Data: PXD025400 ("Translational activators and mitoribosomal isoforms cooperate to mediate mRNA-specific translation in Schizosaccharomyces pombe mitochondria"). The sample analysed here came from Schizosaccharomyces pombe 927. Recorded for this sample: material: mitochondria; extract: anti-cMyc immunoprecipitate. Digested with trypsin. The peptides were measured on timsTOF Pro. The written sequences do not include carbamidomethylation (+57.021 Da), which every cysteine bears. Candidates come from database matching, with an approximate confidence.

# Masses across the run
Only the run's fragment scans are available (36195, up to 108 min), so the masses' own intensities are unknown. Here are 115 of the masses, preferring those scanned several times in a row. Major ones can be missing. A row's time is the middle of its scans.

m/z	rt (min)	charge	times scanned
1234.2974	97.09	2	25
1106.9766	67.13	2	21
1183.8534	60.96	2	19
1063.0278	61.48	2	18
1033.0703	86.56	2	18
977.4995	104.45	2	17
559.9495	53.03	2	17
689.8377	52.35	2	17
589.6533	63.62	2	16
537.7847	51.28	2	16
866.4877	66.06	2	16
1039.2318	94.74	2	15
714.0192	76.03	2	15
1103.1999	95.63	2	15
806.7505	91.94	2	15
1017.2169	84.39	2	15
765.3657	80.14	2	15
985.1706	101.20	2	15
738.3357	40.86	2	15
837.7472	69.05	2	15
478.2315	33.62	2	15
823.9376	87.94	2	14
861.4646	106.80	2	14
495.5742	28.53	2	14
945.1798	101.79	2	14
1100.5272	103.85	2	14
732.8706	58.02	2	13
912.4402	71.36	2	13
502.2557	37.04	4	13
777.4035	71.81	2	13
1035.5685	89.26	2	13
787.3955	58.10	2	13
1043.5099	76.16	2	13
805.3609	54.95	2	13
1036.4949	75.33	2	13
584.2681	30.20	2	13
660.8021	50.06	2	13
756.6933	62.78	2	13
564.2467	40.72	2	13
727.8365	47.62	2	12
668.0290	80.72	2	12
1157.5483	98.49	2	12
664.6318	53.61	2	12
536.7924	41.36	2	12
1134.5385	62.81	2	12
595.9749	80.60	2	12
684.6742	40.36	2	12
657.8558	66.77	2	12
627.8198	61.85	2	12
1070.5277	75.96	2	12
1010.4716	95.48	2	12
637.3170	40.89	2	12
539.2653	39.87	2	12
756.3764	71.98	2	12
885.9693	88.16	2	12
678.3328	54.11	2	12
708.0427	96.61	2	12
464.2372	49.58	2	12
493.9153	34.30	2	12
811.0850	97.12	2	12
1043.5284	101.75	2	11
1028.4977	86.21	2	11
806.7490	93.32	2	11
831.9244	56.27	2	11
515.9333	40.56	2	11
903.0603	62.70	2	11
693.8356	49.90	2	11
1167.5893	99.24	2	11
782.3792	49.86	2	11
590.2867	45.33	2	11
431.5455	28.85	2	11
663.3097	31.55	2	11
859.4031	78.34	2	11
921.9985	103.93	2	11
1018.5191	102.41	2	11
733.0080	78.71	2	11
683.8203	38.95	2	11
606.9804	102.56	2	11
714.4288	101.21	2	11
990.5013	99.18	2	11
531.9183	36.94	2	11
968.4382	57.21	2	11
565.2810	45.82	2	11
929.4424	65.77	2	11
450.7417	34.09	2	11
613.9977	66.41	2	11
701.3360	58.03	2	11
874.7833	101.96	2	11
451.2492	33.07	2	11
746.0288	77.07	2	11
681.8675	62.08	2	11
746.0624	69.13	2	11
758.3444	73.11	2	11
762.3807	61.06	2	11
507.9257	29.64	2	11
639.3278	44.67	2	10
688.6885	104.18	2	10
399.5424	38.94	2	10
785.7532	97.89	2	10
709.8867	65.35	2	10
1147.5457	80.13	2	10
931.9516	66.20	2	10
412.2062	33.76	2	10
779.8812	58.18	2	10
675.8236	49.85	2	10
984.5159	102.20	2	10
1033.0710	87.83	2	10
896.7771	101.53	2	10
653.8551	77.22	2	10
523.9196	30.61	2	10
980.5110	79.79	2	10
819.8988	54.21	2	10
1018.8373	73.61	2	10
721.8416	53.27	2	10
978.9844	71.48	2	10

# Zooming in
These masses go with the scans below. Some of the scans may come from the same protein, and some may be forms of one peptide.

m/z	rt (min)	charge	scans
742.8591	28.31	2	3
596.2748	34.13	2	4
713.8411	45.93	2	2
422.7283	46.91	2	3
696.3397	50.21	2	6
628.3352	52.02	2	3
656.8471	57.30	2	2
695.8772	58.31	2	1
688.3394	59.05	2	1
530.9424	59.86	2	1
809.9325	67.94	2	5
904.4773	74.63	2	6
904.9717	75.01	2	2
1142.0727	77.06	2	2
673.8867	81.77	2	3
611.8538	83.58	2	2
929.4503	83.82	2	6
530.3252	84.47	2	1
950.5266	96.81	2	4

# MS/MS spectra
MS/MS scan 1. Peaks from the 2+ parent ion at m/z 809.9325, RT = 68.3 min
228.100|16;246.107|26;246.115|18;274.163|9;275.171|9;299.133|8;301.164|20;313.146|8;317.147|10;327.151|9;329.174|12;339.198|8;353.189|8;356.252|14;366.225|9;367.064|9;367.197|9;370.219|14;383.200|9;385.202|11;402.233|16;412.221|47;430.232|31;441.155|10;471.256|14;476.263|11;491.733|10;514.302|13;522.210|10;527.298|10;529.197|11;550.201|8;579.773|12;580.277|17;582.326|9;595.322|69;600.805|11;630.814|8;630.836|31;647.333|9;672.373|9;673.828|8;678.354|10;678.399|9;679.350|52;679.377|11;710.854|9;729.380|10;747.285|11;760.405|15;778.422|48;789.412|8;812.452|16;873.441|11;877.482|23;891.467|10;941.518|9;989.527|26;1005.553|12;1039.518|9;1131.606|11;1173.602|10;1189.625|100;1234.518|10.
Assignment: SGTLAPSQVVGFGTAAR, 90%
From: Probable cysteine desulfurase, mitochondrial (SPBC21D10.11c, O74351)
Peak assignments:
m/z 228.100: b3-H2O
m/z 246.107: b3
m/z 402.233: a5
m/z 412.221: b5-H2O
m/z 430.232: b5
m/z 595.322: y12++
m/z 630.836: y13++
m/z 679.350: y7
m/z 729.380: y15-NH3++
m/z 760.405: y8-H2O
m/z 778.422: y8
m/z 877.482: y9
m/z 1005.553: y10
m/z 1189.625: y12

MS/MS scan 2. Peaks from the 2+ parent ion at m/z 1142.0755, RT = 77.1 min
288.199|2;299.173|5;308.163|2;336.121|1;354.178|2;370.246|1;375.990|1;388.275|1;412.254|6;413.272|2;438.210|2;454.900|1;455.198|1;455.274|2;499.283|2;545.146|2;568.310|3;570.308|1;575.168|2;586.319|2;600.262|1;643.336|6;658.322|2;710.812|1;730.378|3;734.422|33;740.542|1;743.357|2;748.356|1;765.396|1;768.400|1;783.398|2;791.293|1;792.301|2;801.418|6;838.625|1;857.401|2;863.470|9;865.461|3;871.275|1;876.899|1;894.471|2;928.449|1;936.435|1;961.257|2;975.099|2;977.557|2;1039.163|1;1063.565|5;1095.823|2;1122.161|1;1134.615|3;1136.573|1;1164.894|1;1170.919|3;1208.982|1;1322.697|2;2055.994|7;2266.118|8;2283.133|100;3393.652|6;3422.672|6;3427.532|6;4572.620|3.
Assignment: NIALSSGSACTSASLEPSYVLR, 99%
From: Probable cysteine desulfurase, mitochondrial (SPBC21D10.11c, O74351)
Peak assignments:
m/z 288.199: y2
m/z 299.173: b3
m/z 370.246: y3-NH3
m/z 412.254: b4
m/z 499.283: b5
m/z 568.310: b6-H2O
m/z 586.319: b6
m/z 643.336: b7
m/z 730.378: b8
m/z 734.422: y6
m/z 783.398: b9-H2O
m/z 801.418: b9
m/z 863.470: y7
m/z 936.435: y18++
m/z 1063.565: y9
m/z 1134.615: y10
m/z 1322.697: y12
m/z 2055.994: y20
m/z 2283.133: precursor

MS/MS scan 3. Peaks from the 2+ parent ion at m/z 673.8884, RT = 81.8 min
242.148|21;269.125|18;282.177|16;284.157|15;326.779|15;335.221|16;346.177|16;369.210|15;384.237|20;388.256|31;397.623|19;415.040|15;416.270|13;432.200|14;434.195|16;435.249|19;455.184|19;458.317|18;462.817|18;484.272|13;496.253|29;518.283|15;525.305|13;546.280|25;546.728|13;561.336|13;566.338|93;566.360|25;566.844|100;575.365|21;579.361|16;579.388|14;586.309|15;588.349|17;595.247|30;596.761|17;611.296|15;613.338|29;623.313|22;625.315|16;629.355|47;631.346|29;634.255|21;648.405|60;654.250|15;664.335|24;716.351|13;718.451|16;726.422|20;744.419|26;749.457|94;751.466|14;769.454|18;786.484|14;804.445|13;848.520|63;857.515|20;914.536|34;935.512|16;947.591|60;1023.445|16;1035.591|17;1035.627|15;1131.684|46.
Assignment: NTPSVVTFLIQK, 99%
From: Uncharacterized protein C23A1.02c (SPAC23A1.02c, O42841)
Peak assignments:
m/z 284.157: internal PSV
m/z 388.256: y3
m/z 484.272: internal PSVVT
m/z 566.338: y10++
m/z 566.844: y10++ isotope
m/z 631.346: internal PSVVTF
m/z 648.405: y5
m/z 749.457: y6
m/z 848.520: y7
m/z 947.591: y8
m/z 1131.684: y10

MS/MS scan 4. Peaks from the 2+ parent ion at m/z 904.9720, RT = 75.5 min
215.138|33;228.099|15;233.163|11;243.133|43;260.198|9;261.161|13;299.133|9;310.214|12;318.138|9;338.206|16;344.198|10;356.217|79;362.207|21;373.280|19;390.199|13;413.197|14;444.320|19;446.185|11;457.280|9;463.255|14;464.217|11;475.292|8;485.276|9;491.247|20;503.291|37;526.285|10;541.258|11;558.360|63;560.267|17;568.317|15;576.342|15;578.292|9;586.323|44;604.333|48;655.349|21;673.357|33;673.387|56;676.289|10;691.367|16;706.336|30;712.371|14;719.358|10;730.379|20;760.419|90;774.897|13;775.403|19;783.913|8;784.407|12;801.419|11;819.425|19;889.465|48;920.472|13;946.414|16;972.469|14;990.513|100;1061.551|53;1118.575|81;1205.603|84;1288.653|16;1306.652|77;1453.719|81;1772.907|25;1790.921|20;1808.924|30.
Assignment: EIIFTSGATESN[+0.9840]NAILK, 95%
From: Probable cysteine desulfurase, mitochondrial (SPBC21D10.11c, O74351)
Peak assignments:
m/z 215.138: a2
m/z 233.163: internal IF-CO
m/z 243.133: b2
m/z 260.198: y2
m/z 261.161: internal IF
m/z 338.206: b3-H2O
m/z 344.198: internal IFT-H2O
m/z 356.217: b3
m/z 362.207: internal IFT
m/z 373.280: y3
m/z 444.320: y4
m/z 475.292: a4
m/z 485.276: b4-H2O
m/z 503.291: b4
m/z 558.360: y5
m/z 576.342: a5
m/z 586.323: b5-H2O
m/z 604.333: b5
m/z 673.357: b6-H2O
m/z 673.387: y6
m/z 691.367: b6
m/z 730.379: b7-H2O
m/z 760.419: y7
m/z 774.897: y15-H2O++
m/z 775.403: y15-NH3++
m/z 783.913: y15++
m/z 801.419: b8-H2O
m/z 819.425: b8
m/z 889.465: y8
m/z 920.472: b9
m/z 990.513: y9
m/z 1061.551: y10
m/z 1118.575: y11
m/z 1205.603: y12
m/z 1288.653: y13-H2O
m/z 1306.652: y13
m/z 1453.719: y14
m/z 1808.924: precursor

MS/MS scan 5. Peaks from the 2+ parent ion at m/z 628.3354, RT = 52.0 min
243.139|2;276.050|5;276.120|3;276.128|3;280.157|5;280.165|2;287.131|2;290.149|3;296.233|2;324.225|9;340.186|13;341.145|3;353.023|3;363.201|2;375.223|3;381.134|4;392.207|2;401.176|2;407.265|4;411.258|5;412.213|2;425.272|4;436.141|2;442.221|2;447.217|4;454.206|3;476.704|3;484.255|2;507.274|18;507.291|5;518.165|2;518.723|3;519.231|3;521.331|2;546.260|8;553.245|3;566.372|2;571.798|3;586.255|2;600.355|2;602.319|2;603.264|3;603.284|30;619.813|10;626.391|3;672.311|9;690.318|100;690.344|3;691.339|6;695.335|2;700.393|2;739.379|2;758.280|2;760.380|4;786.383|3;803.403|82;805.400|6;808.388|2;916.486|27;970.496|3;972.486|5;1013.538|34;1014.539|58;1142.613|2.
Assignment: LEPLISGGGQER, 99%
From: Probable cysteine desulfurase, mitochondrial (SPBC21D10.11c, O74351)
Peak assignments:
m/z 287.131: y2-NH3
m/z 340.186: b3
m/z 411.258: internal PLIS
m/z 507.274: y10++
m/z 546.260: y5
m/z 571.798: y11++
m/z 586.255: y6-NH3
m/z 603.284: y6
m/z 619.813: precursor-NH3++
m/z 672.311: y7-H2O
m/z 690.318: y7
m/z 786.383: y8-NH3
m/z 803.403: y8
m/z 916.486: y9
m/z 1013.538: y10

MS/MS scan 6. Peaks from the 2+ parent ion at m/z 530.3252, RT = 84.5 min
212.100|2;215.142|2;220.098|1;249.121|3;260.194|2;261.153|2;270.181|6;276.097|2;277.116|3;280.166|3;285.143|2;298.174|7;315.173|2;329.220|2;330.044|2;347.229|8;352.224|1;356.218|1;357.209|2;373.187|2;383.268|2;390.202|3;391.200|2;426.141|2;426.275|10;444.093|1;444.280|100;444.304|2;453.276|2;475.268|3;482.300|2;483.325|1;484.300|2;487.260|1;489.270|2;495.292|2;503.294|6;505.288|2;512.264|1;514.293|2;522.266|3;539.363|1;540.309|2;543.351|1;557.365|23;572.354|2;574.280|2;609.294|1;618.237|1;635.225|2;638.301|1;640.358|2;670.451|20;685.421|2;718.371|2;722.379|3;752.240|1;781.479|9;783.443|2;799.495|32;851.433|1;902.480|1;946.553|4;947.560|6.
Assignment: IFELIPSIK, 99%
From: Uncharacterized protein C23A1.02c (SPAC23A1.02c, O42841)
Peak assignments:
m/z 249.121: internal FE-CO
m/z 260.194: y2
m/z 270.181: y5-H2O++
m/z 277.116: internal FE
m/z 280.166: internal IPS-H2O
m/z 298.174: internal IPS
m/z 329.220: y3-H2O
m/z 347.229: y3
m/z 356.218: internal ELI
m/z 390.202: b3
m/z 426.275: y4-H2O
m/z 444.280: y4
m/z 503.294: b4
m/z 539.363: y5-H2O
m/z 557.365: y5
m/z 670.451: y6
m/z 781.479: y7-H2O
m/z 799.495: y7
m/z 946.553: y8

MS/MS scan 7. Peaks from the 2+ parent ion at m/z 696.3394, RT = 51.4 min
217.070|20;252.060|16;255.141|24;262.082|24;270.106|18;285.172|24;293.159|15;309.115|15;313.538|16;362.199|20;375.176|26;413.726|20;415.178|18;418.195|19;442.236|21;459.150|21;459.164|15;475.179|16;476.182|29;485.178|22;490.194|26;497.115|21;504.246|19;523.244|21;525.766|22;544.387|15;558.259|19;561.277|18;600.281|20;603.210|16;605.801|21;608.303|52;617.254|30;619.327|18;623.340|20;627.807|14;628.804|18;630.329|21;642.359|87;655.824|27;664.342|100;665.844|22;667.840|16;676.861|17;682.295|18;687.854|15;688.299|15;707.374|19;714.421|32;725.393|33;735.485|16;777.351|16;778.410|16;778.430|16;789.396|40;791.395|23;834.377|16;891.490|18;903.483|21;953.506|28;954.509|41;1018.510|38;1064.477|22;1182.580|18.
Assignment: M[+15.9949]NIDLM[+15.9949]SISAHK, 90%
From: Probable cysteine desulfurase, mitochondrial (SPBC21D10.11c, O74351)
Peak assignments:
m/z 262.082: b2
m/z 375.176: b3
m/z 442.236: y4
m/z 490.194: b4
m/z 642.359: y6
m/z 664.342: precursor-CH4SO++
m/z 725.393: y7-CH4SO
m/z 789.396: y7
m/z 953.506: y9-CH4SO

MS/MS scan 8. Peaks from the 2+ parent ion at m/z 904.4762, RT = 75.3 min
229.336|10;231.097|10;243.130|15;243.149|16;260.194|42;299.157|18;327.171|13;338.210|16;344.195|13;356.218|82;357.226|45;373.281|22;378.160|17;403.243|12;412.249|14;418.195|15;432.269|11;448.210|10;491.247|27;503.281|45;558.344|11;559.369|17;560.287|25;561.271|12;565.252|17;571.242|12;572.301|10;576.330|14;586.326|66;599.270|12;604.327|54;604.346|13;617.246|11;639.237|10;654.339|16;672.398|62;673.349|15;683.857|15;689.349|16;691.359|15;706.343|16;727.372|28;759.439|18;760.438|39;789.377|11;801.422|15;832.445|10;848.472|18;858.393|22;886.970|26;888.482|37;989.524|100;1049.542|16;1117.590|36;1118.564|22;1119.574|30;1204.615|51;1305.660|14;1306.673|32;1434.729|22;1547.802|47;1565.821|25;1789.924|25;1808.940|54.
Relative to scan 4, the neutral mass is about 0.99 Da lighter. The peaks in common include scan 4's b2, b3, b4, b5, b6, y2 and y3. Moved by the same mass: scan 4's y6 to 672.398, y7 to 759.439, y8 to 888.482, y9 to 989.524, y11 to 1117.590.
Assignment: EIIFTSGATESNNAILK, 99%
From: Probable cysteine desulfurase, mitochondrial (SPBC21D10.11c, O74351)
Peak assignments:
m/z 231.097: internal TE
m/z 243.130: b2
m/z 260.194: y2
m/z 338.210: b3-H2O
m/z 356.218: b3
m/z 373.281: y3
m/z 503.281: b4
m/z 586.326: b5-H2O
m/z 604.327: b5
m/z 672.398: y6
m/z 673.349: b6-H2O
m/z 691.359: b6
m/z 759.439: y7
m/z 801.422: b8-H2O
m/z 888.482: y8
m/z 989.524: y9
m/z 1117.590: y11
m/z 1204.615: y12
m/z 1305.660: y13
m/z 1434.729: y14-H2O
m/z 1547.802: y15-H2O
m/z 1565.821: y15

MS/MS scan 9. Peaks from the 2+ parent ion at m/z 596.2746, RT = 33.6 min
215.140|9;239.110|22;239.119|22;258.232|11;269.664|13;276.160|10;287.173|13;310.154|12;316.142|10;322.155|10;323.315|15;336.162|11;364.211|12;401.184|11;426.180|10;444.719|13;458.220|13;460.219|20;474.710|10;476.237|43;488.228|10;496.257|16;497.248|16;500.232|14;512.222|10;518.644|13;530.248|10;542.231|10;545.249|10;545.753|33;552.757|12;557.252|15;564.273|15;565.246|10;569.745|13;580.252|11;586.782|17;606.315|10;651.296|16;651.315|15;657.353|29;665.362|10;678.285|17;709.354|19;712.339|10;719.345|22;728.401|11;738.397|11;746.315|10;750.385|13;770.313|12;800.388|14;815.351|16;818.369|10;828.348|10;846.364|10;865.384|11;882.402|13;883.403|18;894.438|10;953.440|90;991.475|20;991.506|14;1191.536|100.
Assignment: THAYGWEAEK, 99%
From: Probable cysteine desulfurase, mitochondrial (SPBC21D10.11c, O74351)
Peak assignments:
m/z 239.110: b2
m/z 276.160: y2
m/z 310.154: b3
m/z 458.220: y4-H2O
m/z 476.237: y4
m/z 512.222: b5-H2O
m/z 545.753: y9++
m/z 719.345: y6
m/z 865.384: y7-NH3
m/z 882.402: y7
m/z 953.440: y8

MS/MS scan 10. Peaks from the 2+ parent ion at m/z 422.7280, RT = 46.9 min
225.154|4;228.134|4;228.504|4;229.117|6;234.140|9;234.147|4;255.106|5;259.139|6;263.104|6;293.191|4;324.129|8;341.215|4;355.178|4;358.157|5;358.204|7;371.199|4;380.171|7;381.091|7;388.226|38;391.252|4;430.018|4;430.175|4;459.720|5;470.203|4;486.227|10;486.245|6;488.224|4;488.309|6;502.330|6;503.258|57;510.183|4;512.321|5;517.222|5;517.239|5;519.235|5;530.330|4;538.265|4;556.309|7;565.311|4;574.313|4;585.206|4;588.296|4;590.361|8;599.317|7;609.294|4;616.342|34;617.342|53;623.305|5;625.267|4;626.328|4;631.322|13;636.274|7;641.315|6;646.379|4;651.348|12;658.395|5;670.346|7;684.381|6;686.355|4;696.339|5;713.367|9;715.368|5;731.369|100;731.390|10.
Assignment: IDIDVNR, 98%
From: Probable cysteine desulfurase, mitochondrial (SPBC21D10.11c, O74351)
Peak assignments:
m/z 229.117: b2
m/z 371.199: y3-NH3
m/z 388.226: y3
m/z 486.227: y4-NH3
m/z 503.258: y4
m/z 599.317: y5-NH3
m/z 616.342: y5
m/z 670.346: b6
m/z 713.367: y6-H2O
m/z 731.369: y6

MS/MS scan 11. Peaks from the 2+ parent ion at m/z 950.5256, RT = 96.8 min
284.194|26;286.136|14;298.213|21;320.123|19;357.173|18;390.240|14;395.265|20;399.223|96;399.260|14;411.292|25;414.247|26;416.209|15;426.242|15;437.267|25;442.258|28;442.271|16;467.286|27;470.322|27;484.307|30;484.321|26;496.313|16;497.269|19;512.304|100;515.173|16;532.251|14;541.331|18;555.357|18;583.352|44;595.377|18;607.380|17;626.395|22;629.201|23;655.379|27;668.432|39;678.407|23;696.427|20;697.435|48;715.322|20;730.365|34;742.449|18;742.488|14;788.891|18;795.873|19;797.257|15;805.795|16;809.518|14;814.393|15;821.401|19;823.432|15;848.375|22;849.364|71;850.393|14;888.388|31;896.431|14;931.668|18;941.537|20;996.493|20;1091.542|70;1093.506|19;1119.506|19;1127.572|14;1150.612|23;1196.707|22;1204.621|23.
Assignment: LIDGLLAIPYTSLNGDPK, 90%
From: Probable cysteine desulfurase, mitochondrial (SPBC21D10.11c, O74351)
Peak assignments:
m/z 284.194: internal GLL
m/z 298.213: internal LLA
m/z 395.265: internal LAIP
m/z 399.223: b4
m/z 416.209: y4
m/z 512.304: b5
m/z 607.380: b6-H2O
m/z 668.432: a7
m/z 678.407: b7-H2O
m/z 696.427: b7
m/z 730.365: y7
m/z 809.518: b8
m/z 814.393: y8-NH3
m/z 941.537: precursor-H2O++
m/z 1091.542: y10
m/z 1204.621: y11

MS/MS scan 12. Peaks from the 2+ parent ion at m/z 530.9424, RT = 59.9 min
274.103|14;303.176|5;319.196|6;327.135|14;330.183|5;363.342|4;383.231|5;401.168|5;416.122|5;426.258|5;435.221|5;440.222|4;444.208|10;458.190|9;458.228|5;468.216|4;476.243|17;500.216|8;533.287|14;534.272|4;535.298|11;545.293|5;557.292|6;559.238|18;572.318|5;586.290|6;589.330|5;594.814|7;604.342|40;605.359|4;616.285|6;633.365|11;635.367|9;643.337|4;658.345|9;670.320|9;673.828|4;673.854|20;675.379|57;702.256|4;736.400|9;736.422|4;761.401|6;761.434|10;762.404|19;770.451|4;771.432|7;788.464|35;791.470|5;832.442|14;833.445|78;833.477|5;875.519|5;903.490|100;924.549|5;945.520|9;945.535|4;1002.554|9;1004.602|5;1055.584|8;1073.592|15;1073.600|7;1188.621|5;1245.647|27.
Assignment: unknown

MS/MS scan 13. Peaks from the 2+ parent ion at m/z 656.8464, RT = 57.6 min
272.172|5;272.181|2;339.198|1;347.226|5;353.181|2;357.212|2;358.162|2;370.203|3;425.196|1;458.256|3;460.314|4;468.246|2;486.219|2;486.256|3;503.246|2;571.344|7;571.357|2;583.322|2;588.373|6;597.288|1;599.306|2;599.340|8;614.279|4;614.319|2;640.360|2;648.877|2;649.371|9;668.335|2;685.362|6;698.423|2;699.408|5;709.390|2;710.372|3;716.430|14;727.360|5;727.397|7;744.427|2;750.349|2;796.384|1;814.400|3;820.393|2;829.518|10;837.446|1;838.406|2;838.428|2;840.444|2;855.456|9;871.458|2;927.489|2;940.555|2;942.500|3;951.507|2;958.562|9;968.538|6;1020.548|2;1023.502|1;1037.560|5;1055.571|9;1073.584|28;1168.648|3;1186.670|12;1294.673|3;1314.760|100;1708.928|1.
Assignment: QEIASVINADPR, 90%
From: Probable cysteine desulfurase, mitochondrial (SPBC21D10.11c, O74351)
Peak assignments:
m/z 272.172: y2
m/z 353.181: b3-H2O
m/z 668.335: y6-NH3
m/z 685.362: y6
m/z 837.446: b8-H2O
m/z 838.428: b8-NH3
m/z 855.456: b8
m/z 871.458: y8
m/z 942.500: y9
m/z 1023.502: b10-H2O

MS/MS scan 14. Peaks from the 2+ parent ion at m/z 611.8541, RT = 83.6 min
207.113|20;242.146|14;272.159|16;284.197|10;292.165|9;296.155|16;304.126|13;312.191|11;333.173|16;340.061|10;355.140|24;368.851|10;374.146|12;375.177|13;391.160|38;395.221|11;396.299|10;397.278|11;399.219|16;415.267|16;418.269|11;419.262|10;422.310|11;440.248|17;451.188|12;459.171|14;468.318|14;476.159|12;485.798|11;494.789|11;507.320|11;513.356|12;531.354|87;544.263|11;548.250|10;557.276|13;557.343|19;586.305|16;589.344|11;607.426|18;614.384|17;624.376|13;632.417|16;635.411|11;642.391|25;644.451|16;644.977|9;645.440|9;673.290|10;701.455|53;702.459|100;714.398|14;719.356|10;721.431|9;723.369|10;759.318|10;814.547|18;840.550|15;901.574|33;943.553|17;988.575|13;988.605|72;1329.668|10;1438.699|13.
Assignment: SFSSLGILALSK, 99%
From: Uncharacterized protein C23A1.02c (SPAC23A1.02c, O42841)
Peak assignments:
m/z 207.113: a2
m/z 272.159: internal ALS
m/z 284.197: internal LGI
m/z 304.126: b3-H2O
m/z 391.160: b4-H2O
m/z 418.269: y4
m/z 485.798: y10-H2O++
m/z 531.354: y5
m/z 701.455: y7
m/z 814.547: y8
m/z 901.574: y9
m/z 988.605: y10

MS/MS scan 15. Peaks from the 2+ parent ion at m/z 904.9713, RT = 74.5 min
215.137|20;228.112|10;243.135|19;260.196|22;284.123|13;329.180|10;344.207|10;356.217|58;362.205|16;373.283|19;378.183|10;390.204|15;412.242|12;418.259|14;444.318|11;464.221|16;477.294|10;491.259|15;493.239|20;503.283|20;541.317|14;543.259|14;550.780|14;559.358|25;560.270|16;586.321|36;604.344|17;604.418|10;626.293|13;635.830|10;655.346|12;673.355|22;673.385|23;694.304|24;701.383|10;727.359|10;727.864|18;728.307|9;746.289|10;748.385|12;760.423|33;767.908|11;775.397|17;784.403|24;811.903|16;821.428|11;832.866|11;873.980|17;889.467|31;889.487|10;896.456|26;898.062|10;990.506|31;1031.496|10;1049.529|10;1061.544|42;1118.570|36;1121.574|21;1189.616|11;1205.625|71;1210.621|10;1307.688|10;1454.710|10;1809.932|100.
The same precursor as scan 4. A modification may sit on another residue here, which would move the fragments between the two sites. The peaks in common include scan 4's y3, y4, y6, y7, y8, y9, y10 and y11.
Assignment: EIIFTSGATESNN[+0.9840]AILK, 60%; EIIFTSGATESN[+0.9840]NAILK, 40%
The site of the modification is ambiguous.
From: Probable cysteine desulfurase, mitochondrial (SPBC21D10.11c, O74351)
Peak assignments (first sequence):
m/z 215.137: a2
m/z 243.135: b2
m/z 260.196: y2
m/z 356.217: b3
m/z 362.205: internal IFT
m/z 373.283: y3
m/z 444.318: y4
m/z 503.283: b4
m/z 550.780: y11-H2O++
m/z 586.321: b5-H2O
m/z 604.344: b5
m/z 673.355: b6-H2O
m/z 673.385: y6
m/z 727.359: y14++
m/z 727.864: y14++ isotope
m/z 748.385: b7
m/z 760.423: y7
m/z 775.397: y15-NH3++
m/z 889.467: y8
m/z 896.456: precursor-NH3++
m/z 990.506: y9
m/z 1031.496: b10-H2O
m/z 1049.529: b10
m/z 1061.544: y10
m/z 1118.570: y11

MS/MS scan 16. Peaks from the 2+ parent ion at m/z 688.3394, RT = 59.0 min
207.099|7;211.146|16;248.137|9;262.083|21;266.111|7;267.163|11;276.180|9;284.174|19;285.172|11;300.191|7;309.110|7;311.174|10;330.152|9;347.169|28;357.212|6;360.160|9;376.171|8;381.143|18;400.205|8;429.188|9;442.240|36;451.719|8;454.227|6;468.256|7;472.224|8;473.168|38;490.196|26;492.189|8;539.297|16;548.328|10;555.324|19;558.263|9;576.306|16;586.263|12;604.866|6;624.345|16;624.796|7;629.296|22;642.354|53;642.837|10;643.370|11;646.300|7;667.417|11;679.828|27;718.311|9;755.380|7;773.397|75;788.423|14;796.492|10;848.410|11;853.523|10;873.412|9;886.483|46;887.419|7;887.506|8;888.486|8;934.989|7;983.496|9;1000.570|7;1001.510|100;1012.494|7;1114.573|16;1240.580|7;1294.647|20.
Compared with scan 7, this peptide measures about 16.00 Da lighter. Recurring here: scan 7's b2, b4, y4 and y6. Shifted by that mass: scan 7's y7 to 773.397.
Assignment: M[+15.9949]NIDLMSISAHK, 99%
From: Probable cysteine desulfurase, mitochondrial (SPBC21D10.11c, O74351)
Peak assignments:
m/z 262.083: b2
m/z 284.174: y2
m/z 311.174: b3-CH4SO
m/z 347.169: a3
m/z 360.160: internal DLM
m/z 442.240: y4
m/z 473.168: b4-NH3
m/z 490.196: b4
m/z 555.324: y5
m/z 586.263: b5-NH3
m/z 624.345: y6-H2O
m/z 642.354: y6
m/z 679.828: precursor-NH3++
m/z 755.380: y7-H2O
m/z 773.397: y7
m/z 886.483: y8
m/z 983.496: y9-H2O
m/z 1001.510: y9
m/z 1114.573: y10

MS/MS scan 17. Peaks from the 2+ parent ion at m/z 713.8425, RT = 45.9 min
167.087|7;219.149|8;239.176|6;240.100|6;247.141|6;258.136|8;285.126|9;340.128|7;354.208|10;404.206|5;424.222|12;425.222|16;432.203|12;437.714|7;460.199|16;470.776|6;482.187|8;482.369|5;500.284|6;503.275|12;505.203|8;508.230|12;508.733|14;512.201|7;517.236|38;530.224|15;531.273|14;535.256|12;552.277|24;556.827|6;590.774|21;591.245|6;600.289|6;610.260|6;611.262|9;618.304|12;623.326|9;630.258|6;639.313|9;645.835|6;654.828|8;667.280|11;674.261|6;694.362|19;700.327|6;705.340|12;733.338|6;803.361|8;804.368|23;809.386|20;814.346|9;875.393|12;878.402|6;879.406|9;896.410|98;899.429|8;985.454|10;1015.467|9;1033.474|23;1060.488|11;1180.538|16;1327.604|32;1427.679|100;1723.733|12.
Assignment: VFFHSDAAQGYGK, 99%
From: Probable cysteine desulfurase, mitochondrial (SPBC21D10.11c, O74351)
Peak assignments:
m/z 219.149: a2
m/z 247.141: b2
m/z 340.128: internal HSD
m/z 424.222: y4
m/z 432.203: internal FFH
m/z 503.275: a4
m/z 508.230: y10-H2O++
m/z 508.733: y10-NH3++
m/z 517.236: y10++
m/z 531.273: b4
m/z 535.256: y5-NH3
m/z 552.277: y5
m/z 590.774: y11++
m/z 600.289: b5-H2O
m/z 618.304: b5
m/z 623.326: y6
m/z 694.362: y7
m/z 705.340: precursor-NH3++
m/z 733.338: b6
m/z 804.368: b7
m/z 809.386: y8
m/z 875.393: b8
m/z 878.402: y9-H2O
m/z 896.410: y9
m/z 985.454: b9-H2O
m/z 1015.467: y10-H2O
m/z 1033.474: y10
m/z 1060.488: b10
m/z 1180.538: y11
m/z 1327.604: y12

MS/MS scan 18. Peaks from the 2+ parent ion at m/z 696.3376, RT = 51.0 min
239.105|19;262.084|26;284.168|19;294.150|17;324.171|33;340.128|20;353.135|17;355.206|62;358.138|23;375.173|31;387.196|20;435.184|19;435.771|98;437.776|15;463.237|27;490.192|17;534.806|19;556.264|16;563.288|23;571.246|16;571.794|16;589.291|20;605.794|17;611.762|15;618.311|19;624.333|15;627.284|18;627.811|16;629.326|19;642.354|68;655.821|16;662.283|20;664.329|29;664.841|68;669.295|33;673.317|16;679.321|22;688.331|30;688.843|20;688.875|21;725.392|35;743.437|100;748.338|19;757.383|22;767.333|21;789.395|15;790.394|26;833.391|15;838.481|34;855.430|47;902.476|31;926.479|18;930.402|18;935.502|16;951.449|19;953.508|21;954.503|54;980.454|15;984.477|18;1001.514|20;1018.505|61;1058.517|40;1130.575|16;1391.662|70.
Same precursor as scan 7 and at about the same time. Shared peaks include scan 7's b2, b3, b4, y6 and y7.
Assignment: M[+15.9949]NIDLM[+15.9949]SISAHK, 99%
From: Probable cysteine desulfurase, mitochondrial (SPBC21D10.11c, O74351)
Peak assignments:
m/z 262.084: b2
m/z 284.168: y2
m/z 355.206: y3
m/z 358.138: b3-NH3
m/z 375.173: b3
m/z 490.192: b4
m/z 624.333: y6-H2O
m/z 642.354: y6
m/z 664.329: precursor-CH4SO++
m/z 725.392: y7-CH4SO
m/z 789.395: y7
m/z 902.476: y8
m/z 1130.575: y10
m/z 1391.662: precursor

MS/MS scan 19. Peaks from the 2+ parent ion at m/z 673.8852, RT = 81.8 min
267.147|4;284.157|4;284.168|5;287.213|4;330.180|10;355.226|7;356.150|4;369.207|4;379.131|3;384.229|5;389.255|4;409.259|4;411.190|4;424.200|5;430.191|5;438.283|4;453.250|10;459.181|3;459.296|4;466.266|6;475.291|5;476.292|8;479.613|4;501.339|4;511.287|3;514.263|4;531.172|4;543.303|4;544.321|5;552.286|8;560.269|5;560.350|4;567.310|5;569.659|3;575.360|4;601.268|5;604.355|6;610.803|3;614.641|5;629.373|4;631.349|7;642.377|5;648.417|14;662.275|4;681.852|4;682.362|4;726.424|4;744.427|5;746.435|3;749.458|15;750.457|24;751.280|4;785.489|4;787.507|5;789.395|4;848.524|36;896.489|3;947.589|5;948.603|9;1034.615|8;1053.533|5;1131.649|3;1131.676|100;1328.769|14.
Same precursor as scan 3 and at about the same time. Shared peaks include that scan's y5, y6, y7, y8 and y10.
Assignment: NTPSVVTFLIQK, 99%
From: Uncharacterized protein C23A1.02c (SPAC23A1.02c, O42841)
Peak assignments:
m/z 475.291: internal TFLI
m/z 501.339: y4
m/z 631.349: internal PSVVTF
m/z 648.417: y5
m/z 749.458: y6
m/z 848.524: y7
m/z 947.589: y8
m/z 1034.615: y9
m/z 1131.676: y10

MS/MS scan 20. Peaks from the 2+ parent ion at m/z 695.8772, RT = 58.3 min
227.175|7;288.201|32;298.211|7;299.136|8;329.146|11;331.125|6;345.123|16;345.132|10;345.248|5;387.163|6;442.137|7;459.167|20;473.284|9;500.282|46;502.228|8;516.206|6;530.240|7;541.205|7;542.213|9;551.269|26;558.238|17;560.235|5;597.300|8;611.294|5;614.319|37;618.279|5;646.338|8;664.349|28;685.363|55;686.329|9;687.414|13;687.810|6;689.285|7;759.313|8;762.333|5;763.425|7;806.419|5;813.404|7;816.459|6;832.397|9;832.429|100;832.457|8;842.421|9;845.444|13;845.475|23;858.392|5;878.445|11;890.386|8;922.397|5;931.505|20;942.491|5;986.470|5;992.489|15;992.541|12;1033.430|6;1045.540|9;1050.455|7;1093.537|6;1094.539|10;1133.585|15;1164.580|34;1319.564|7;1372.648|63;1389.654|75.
Assignment: LIATNDVLTESSK, 99%
From: Uncharacterized protein C23A1.02c (SPAC23A1.02c, O42841)
Peak assignments:
m/z 227.175: b2
m/z 298.211: b3
m/z 551.269: y5
m/z 611.294: b6-NH3
m/z 646.338: y6-H2O
m/z 664.349: y6
m/z 763.425: y7
m/z 878.445: y8
m/z 992.489: y9
m/z 1093.537: y10
m/z 1164.580: y11
Probably mixed in: CPSNVFANPDIR (2+), giving y2 288.201, b3 345.123, b4 459.167, y4 500.282, b5 558.238, y6 685.363, y7 832.429, b8 890.386, y8 931.505, y9 1045.540

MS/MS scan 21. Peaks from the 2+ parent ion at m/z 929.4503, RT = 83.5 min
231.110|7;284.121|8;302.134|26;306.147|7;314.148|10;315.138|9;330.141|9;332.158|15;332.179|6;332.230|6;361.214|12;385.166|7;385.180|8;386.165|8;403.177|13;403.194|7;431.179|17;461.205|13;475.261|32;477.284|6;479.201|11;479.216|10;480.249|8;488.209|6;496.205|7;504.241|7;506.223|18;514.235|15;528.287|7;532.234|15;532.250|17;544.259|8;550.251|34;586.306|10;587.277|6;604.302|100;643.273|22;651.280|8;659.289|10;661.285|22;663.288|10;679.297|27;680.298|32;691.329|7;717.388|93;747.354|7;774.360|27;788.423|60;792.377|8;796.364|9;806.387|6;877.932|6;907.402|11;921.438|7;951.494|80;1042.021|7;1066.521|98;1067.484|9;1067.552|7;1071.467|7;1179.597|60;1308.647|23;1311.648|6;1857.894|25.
Assignment: FTTEAEIDYAIENVSR, 99%
From: Probable cysteine desulfurase, mitochondrial (SPBC21D10.11c, O74351)
Peak assignments:
m/z 231.110: b2-H2O
m/z 284.121: internal TEA-H2O
m/z 302.134: internal TEA
m/z 332.158: b3-H2O
m/z 361.214: y3
m/z 431.179: internal TEAE
m/z 461.205: b4-H2O
m/z 475.261: y4
m/z 479.216: b4
m/z 532.234: b5-H2O
m/z 550.251: b5
m/z 587.277: y5-NH3
m/z 604.302: y5
m/z 661.285: b6-H2O
m/z 679.297: b6
m/z 717.388: y6
m/z 774.360: b7-H2O
m/z 788.423: y7
m/z 792.377: b7
m/z 907.402: b8
m/z 951.494: y8
m/z 1066.521: y9
m/z 1179.597: y10
m/z 1308.647: y11
m/z 1857.894: precursor

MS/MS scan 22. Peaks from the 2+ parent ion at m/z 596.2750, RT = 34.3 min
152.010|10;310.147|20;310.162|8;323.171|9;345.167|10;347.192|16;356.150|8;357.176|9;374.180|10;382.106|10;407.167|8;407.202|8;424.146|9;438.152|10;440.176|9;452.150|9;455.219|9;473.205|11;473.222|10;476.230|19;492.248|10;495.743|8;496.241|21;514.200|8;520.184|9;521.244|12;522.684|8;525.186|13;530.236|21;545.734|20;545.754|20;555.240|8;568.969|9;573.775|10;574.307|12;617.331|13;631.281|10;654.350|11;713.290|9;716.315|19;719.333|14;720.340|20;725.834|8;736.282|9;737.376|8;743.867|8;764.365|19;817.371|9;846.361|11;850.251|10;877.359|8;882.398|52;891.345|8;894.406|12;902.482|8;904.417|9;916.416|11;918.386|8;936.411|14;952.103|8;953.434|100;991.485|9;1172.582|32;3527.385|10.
Same precursor as scan 9. Recurring here: that scan's b3, y4, y6, y7, y8 and y9++.
Assignment: THAYGWEAEK, 99%
From: Probable cysteine desulfurase, mitochondrial (SPBC21D10.11c, O74351)
Peak assignments:
m/z 310.147: b3
m/z 347.192: y3
m/z 476.230: y4
m/z 530.236: b5
m/z 545.754: y9++
m/z 716.315: b6
m/z 719.333: y6
m/z 882.398: y7
m/z 936.411: y8-NH3
m/z 953.434: y8

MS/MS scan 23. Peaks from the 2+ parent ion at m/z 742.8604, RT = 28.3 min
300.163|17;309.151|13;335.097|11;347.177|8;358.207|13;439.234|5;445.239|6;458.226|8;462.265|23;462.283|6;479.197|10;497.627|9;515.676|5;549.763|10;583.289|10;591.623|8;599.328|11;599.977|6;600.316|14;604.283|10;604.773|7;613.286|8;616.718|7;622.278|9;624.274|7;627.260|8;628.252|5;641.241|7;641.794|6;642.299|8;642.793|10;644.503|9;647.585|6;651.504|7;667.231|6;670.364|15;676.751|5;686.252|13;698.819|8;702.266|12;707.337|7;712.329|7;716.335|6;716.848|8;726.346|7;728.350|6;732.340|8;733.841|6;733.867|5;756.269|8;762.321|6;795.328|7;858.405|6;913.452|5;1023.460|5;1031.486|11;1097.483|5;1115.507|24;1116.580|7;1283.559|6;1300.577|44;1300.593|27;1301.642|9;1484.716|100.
Assignment: AIGQSDENAHSSIR, 99%
From: Probable cysteine desulfurase, mitochondrial (SPBC21D10.11c, O74351)
Peak assignments:
m/z 358.207: y3-NH3
m/z 439.234: b5-H2O
m/z 445.239: y4-NH3
m/z 462.265: y4
m/z 599.328: y5
m/z 613.286: y11-H2O++
m/z 622.278: y11++
m/z 641.794: y12-H2O++
m/z 642.299: y12-H2O++ isotope
m/z 670.364: y6
m/z 698.819: y13-NH3++
m/z 707.337: y13++
m/z 733.841: precursor-H2O++
m/z 913.452: y8
m/z 1023.460: b10
m/z 1097.483: y10-H2O
m/z 1115.507: y10
m/z 1283.559: y12-NH3
m/z 1300.593: y12
m/z 1484.716: precursor

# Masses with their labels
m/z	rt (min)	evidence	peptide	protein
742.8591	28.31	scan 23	AIGQSDENAHSSIR	SPBC21D10.11c
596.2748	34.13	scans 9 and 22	THAYGWEAEK	SPBC21D10.11c
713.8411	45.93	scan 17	VFFHSDAAQGYGK	SPBC21D10.11c
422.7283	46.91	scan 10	IDIDVNR	SPBC21D10.11c
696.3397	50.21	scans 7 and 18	M[+15.9949]NIDLM[+15.9949]SISAHK	SPBC21D10.11c
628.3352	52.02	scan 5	LEPLISGGGQER	SPBC21D10.11c
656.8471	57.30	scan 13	QEIASVINADPR	SPBC21D10.11c
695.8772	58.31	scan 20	LIATNDVLTESSK	SPAC23A1.02c
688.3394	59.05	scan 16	M[+15.9949]NIDLMSISAHK	SPBC21D10.11c
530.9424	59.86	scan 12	unknown	-
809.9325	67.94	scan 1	SGTLAPSQVVGFGTAAR	SPBC21D10.11c
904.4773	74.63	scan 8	EIIFTSGATESNNAILK	SPBC21D10.11c
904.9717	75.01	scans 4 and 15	EIIFTSGATESN[+0.9840]NAILK	SPBC21D10.11c
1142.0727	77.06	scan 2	NIALSSGSACTSASLEPSYVLR	SPBC21D10.11c
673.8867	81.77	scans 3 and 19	NTPSVVTFLIQK	SPAC23A1.02c
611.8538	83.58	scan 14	SFSSLGILALSK	SPAC23A1.02c
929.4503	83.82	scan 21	FTTEAEIDYAIENVSR	SPBC21D10.11c
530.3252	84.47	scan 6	IFELIPSIK	SPAC23A1.02c
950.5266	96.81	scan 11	LIDGLLAIPYTSLNGDPK	SPBC21D10.11c

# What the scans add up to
- Scans 1, 2, 4, 5, 7, 8, 9, 10, 11, 13, 15, 16, 17, 18, 21, 22 and 23: 12 peptides of Probable cysteine desulfurase, mitochondrial (SPBC21D10.11c, O74351). These scans cover residues 137-146, 153-181, 272-303, 323-334, 338-354, 374-391, 416-451 and 457-472 of its 501 residues.
- Scans 3, 6, 14, 19 and 20: 4 peptides of Uncharacterized protein C23A1.02c (SPAC23A1.02c, O42841). These scans cover residues 226-237, 300-308 and 348-372 of its 430 residues.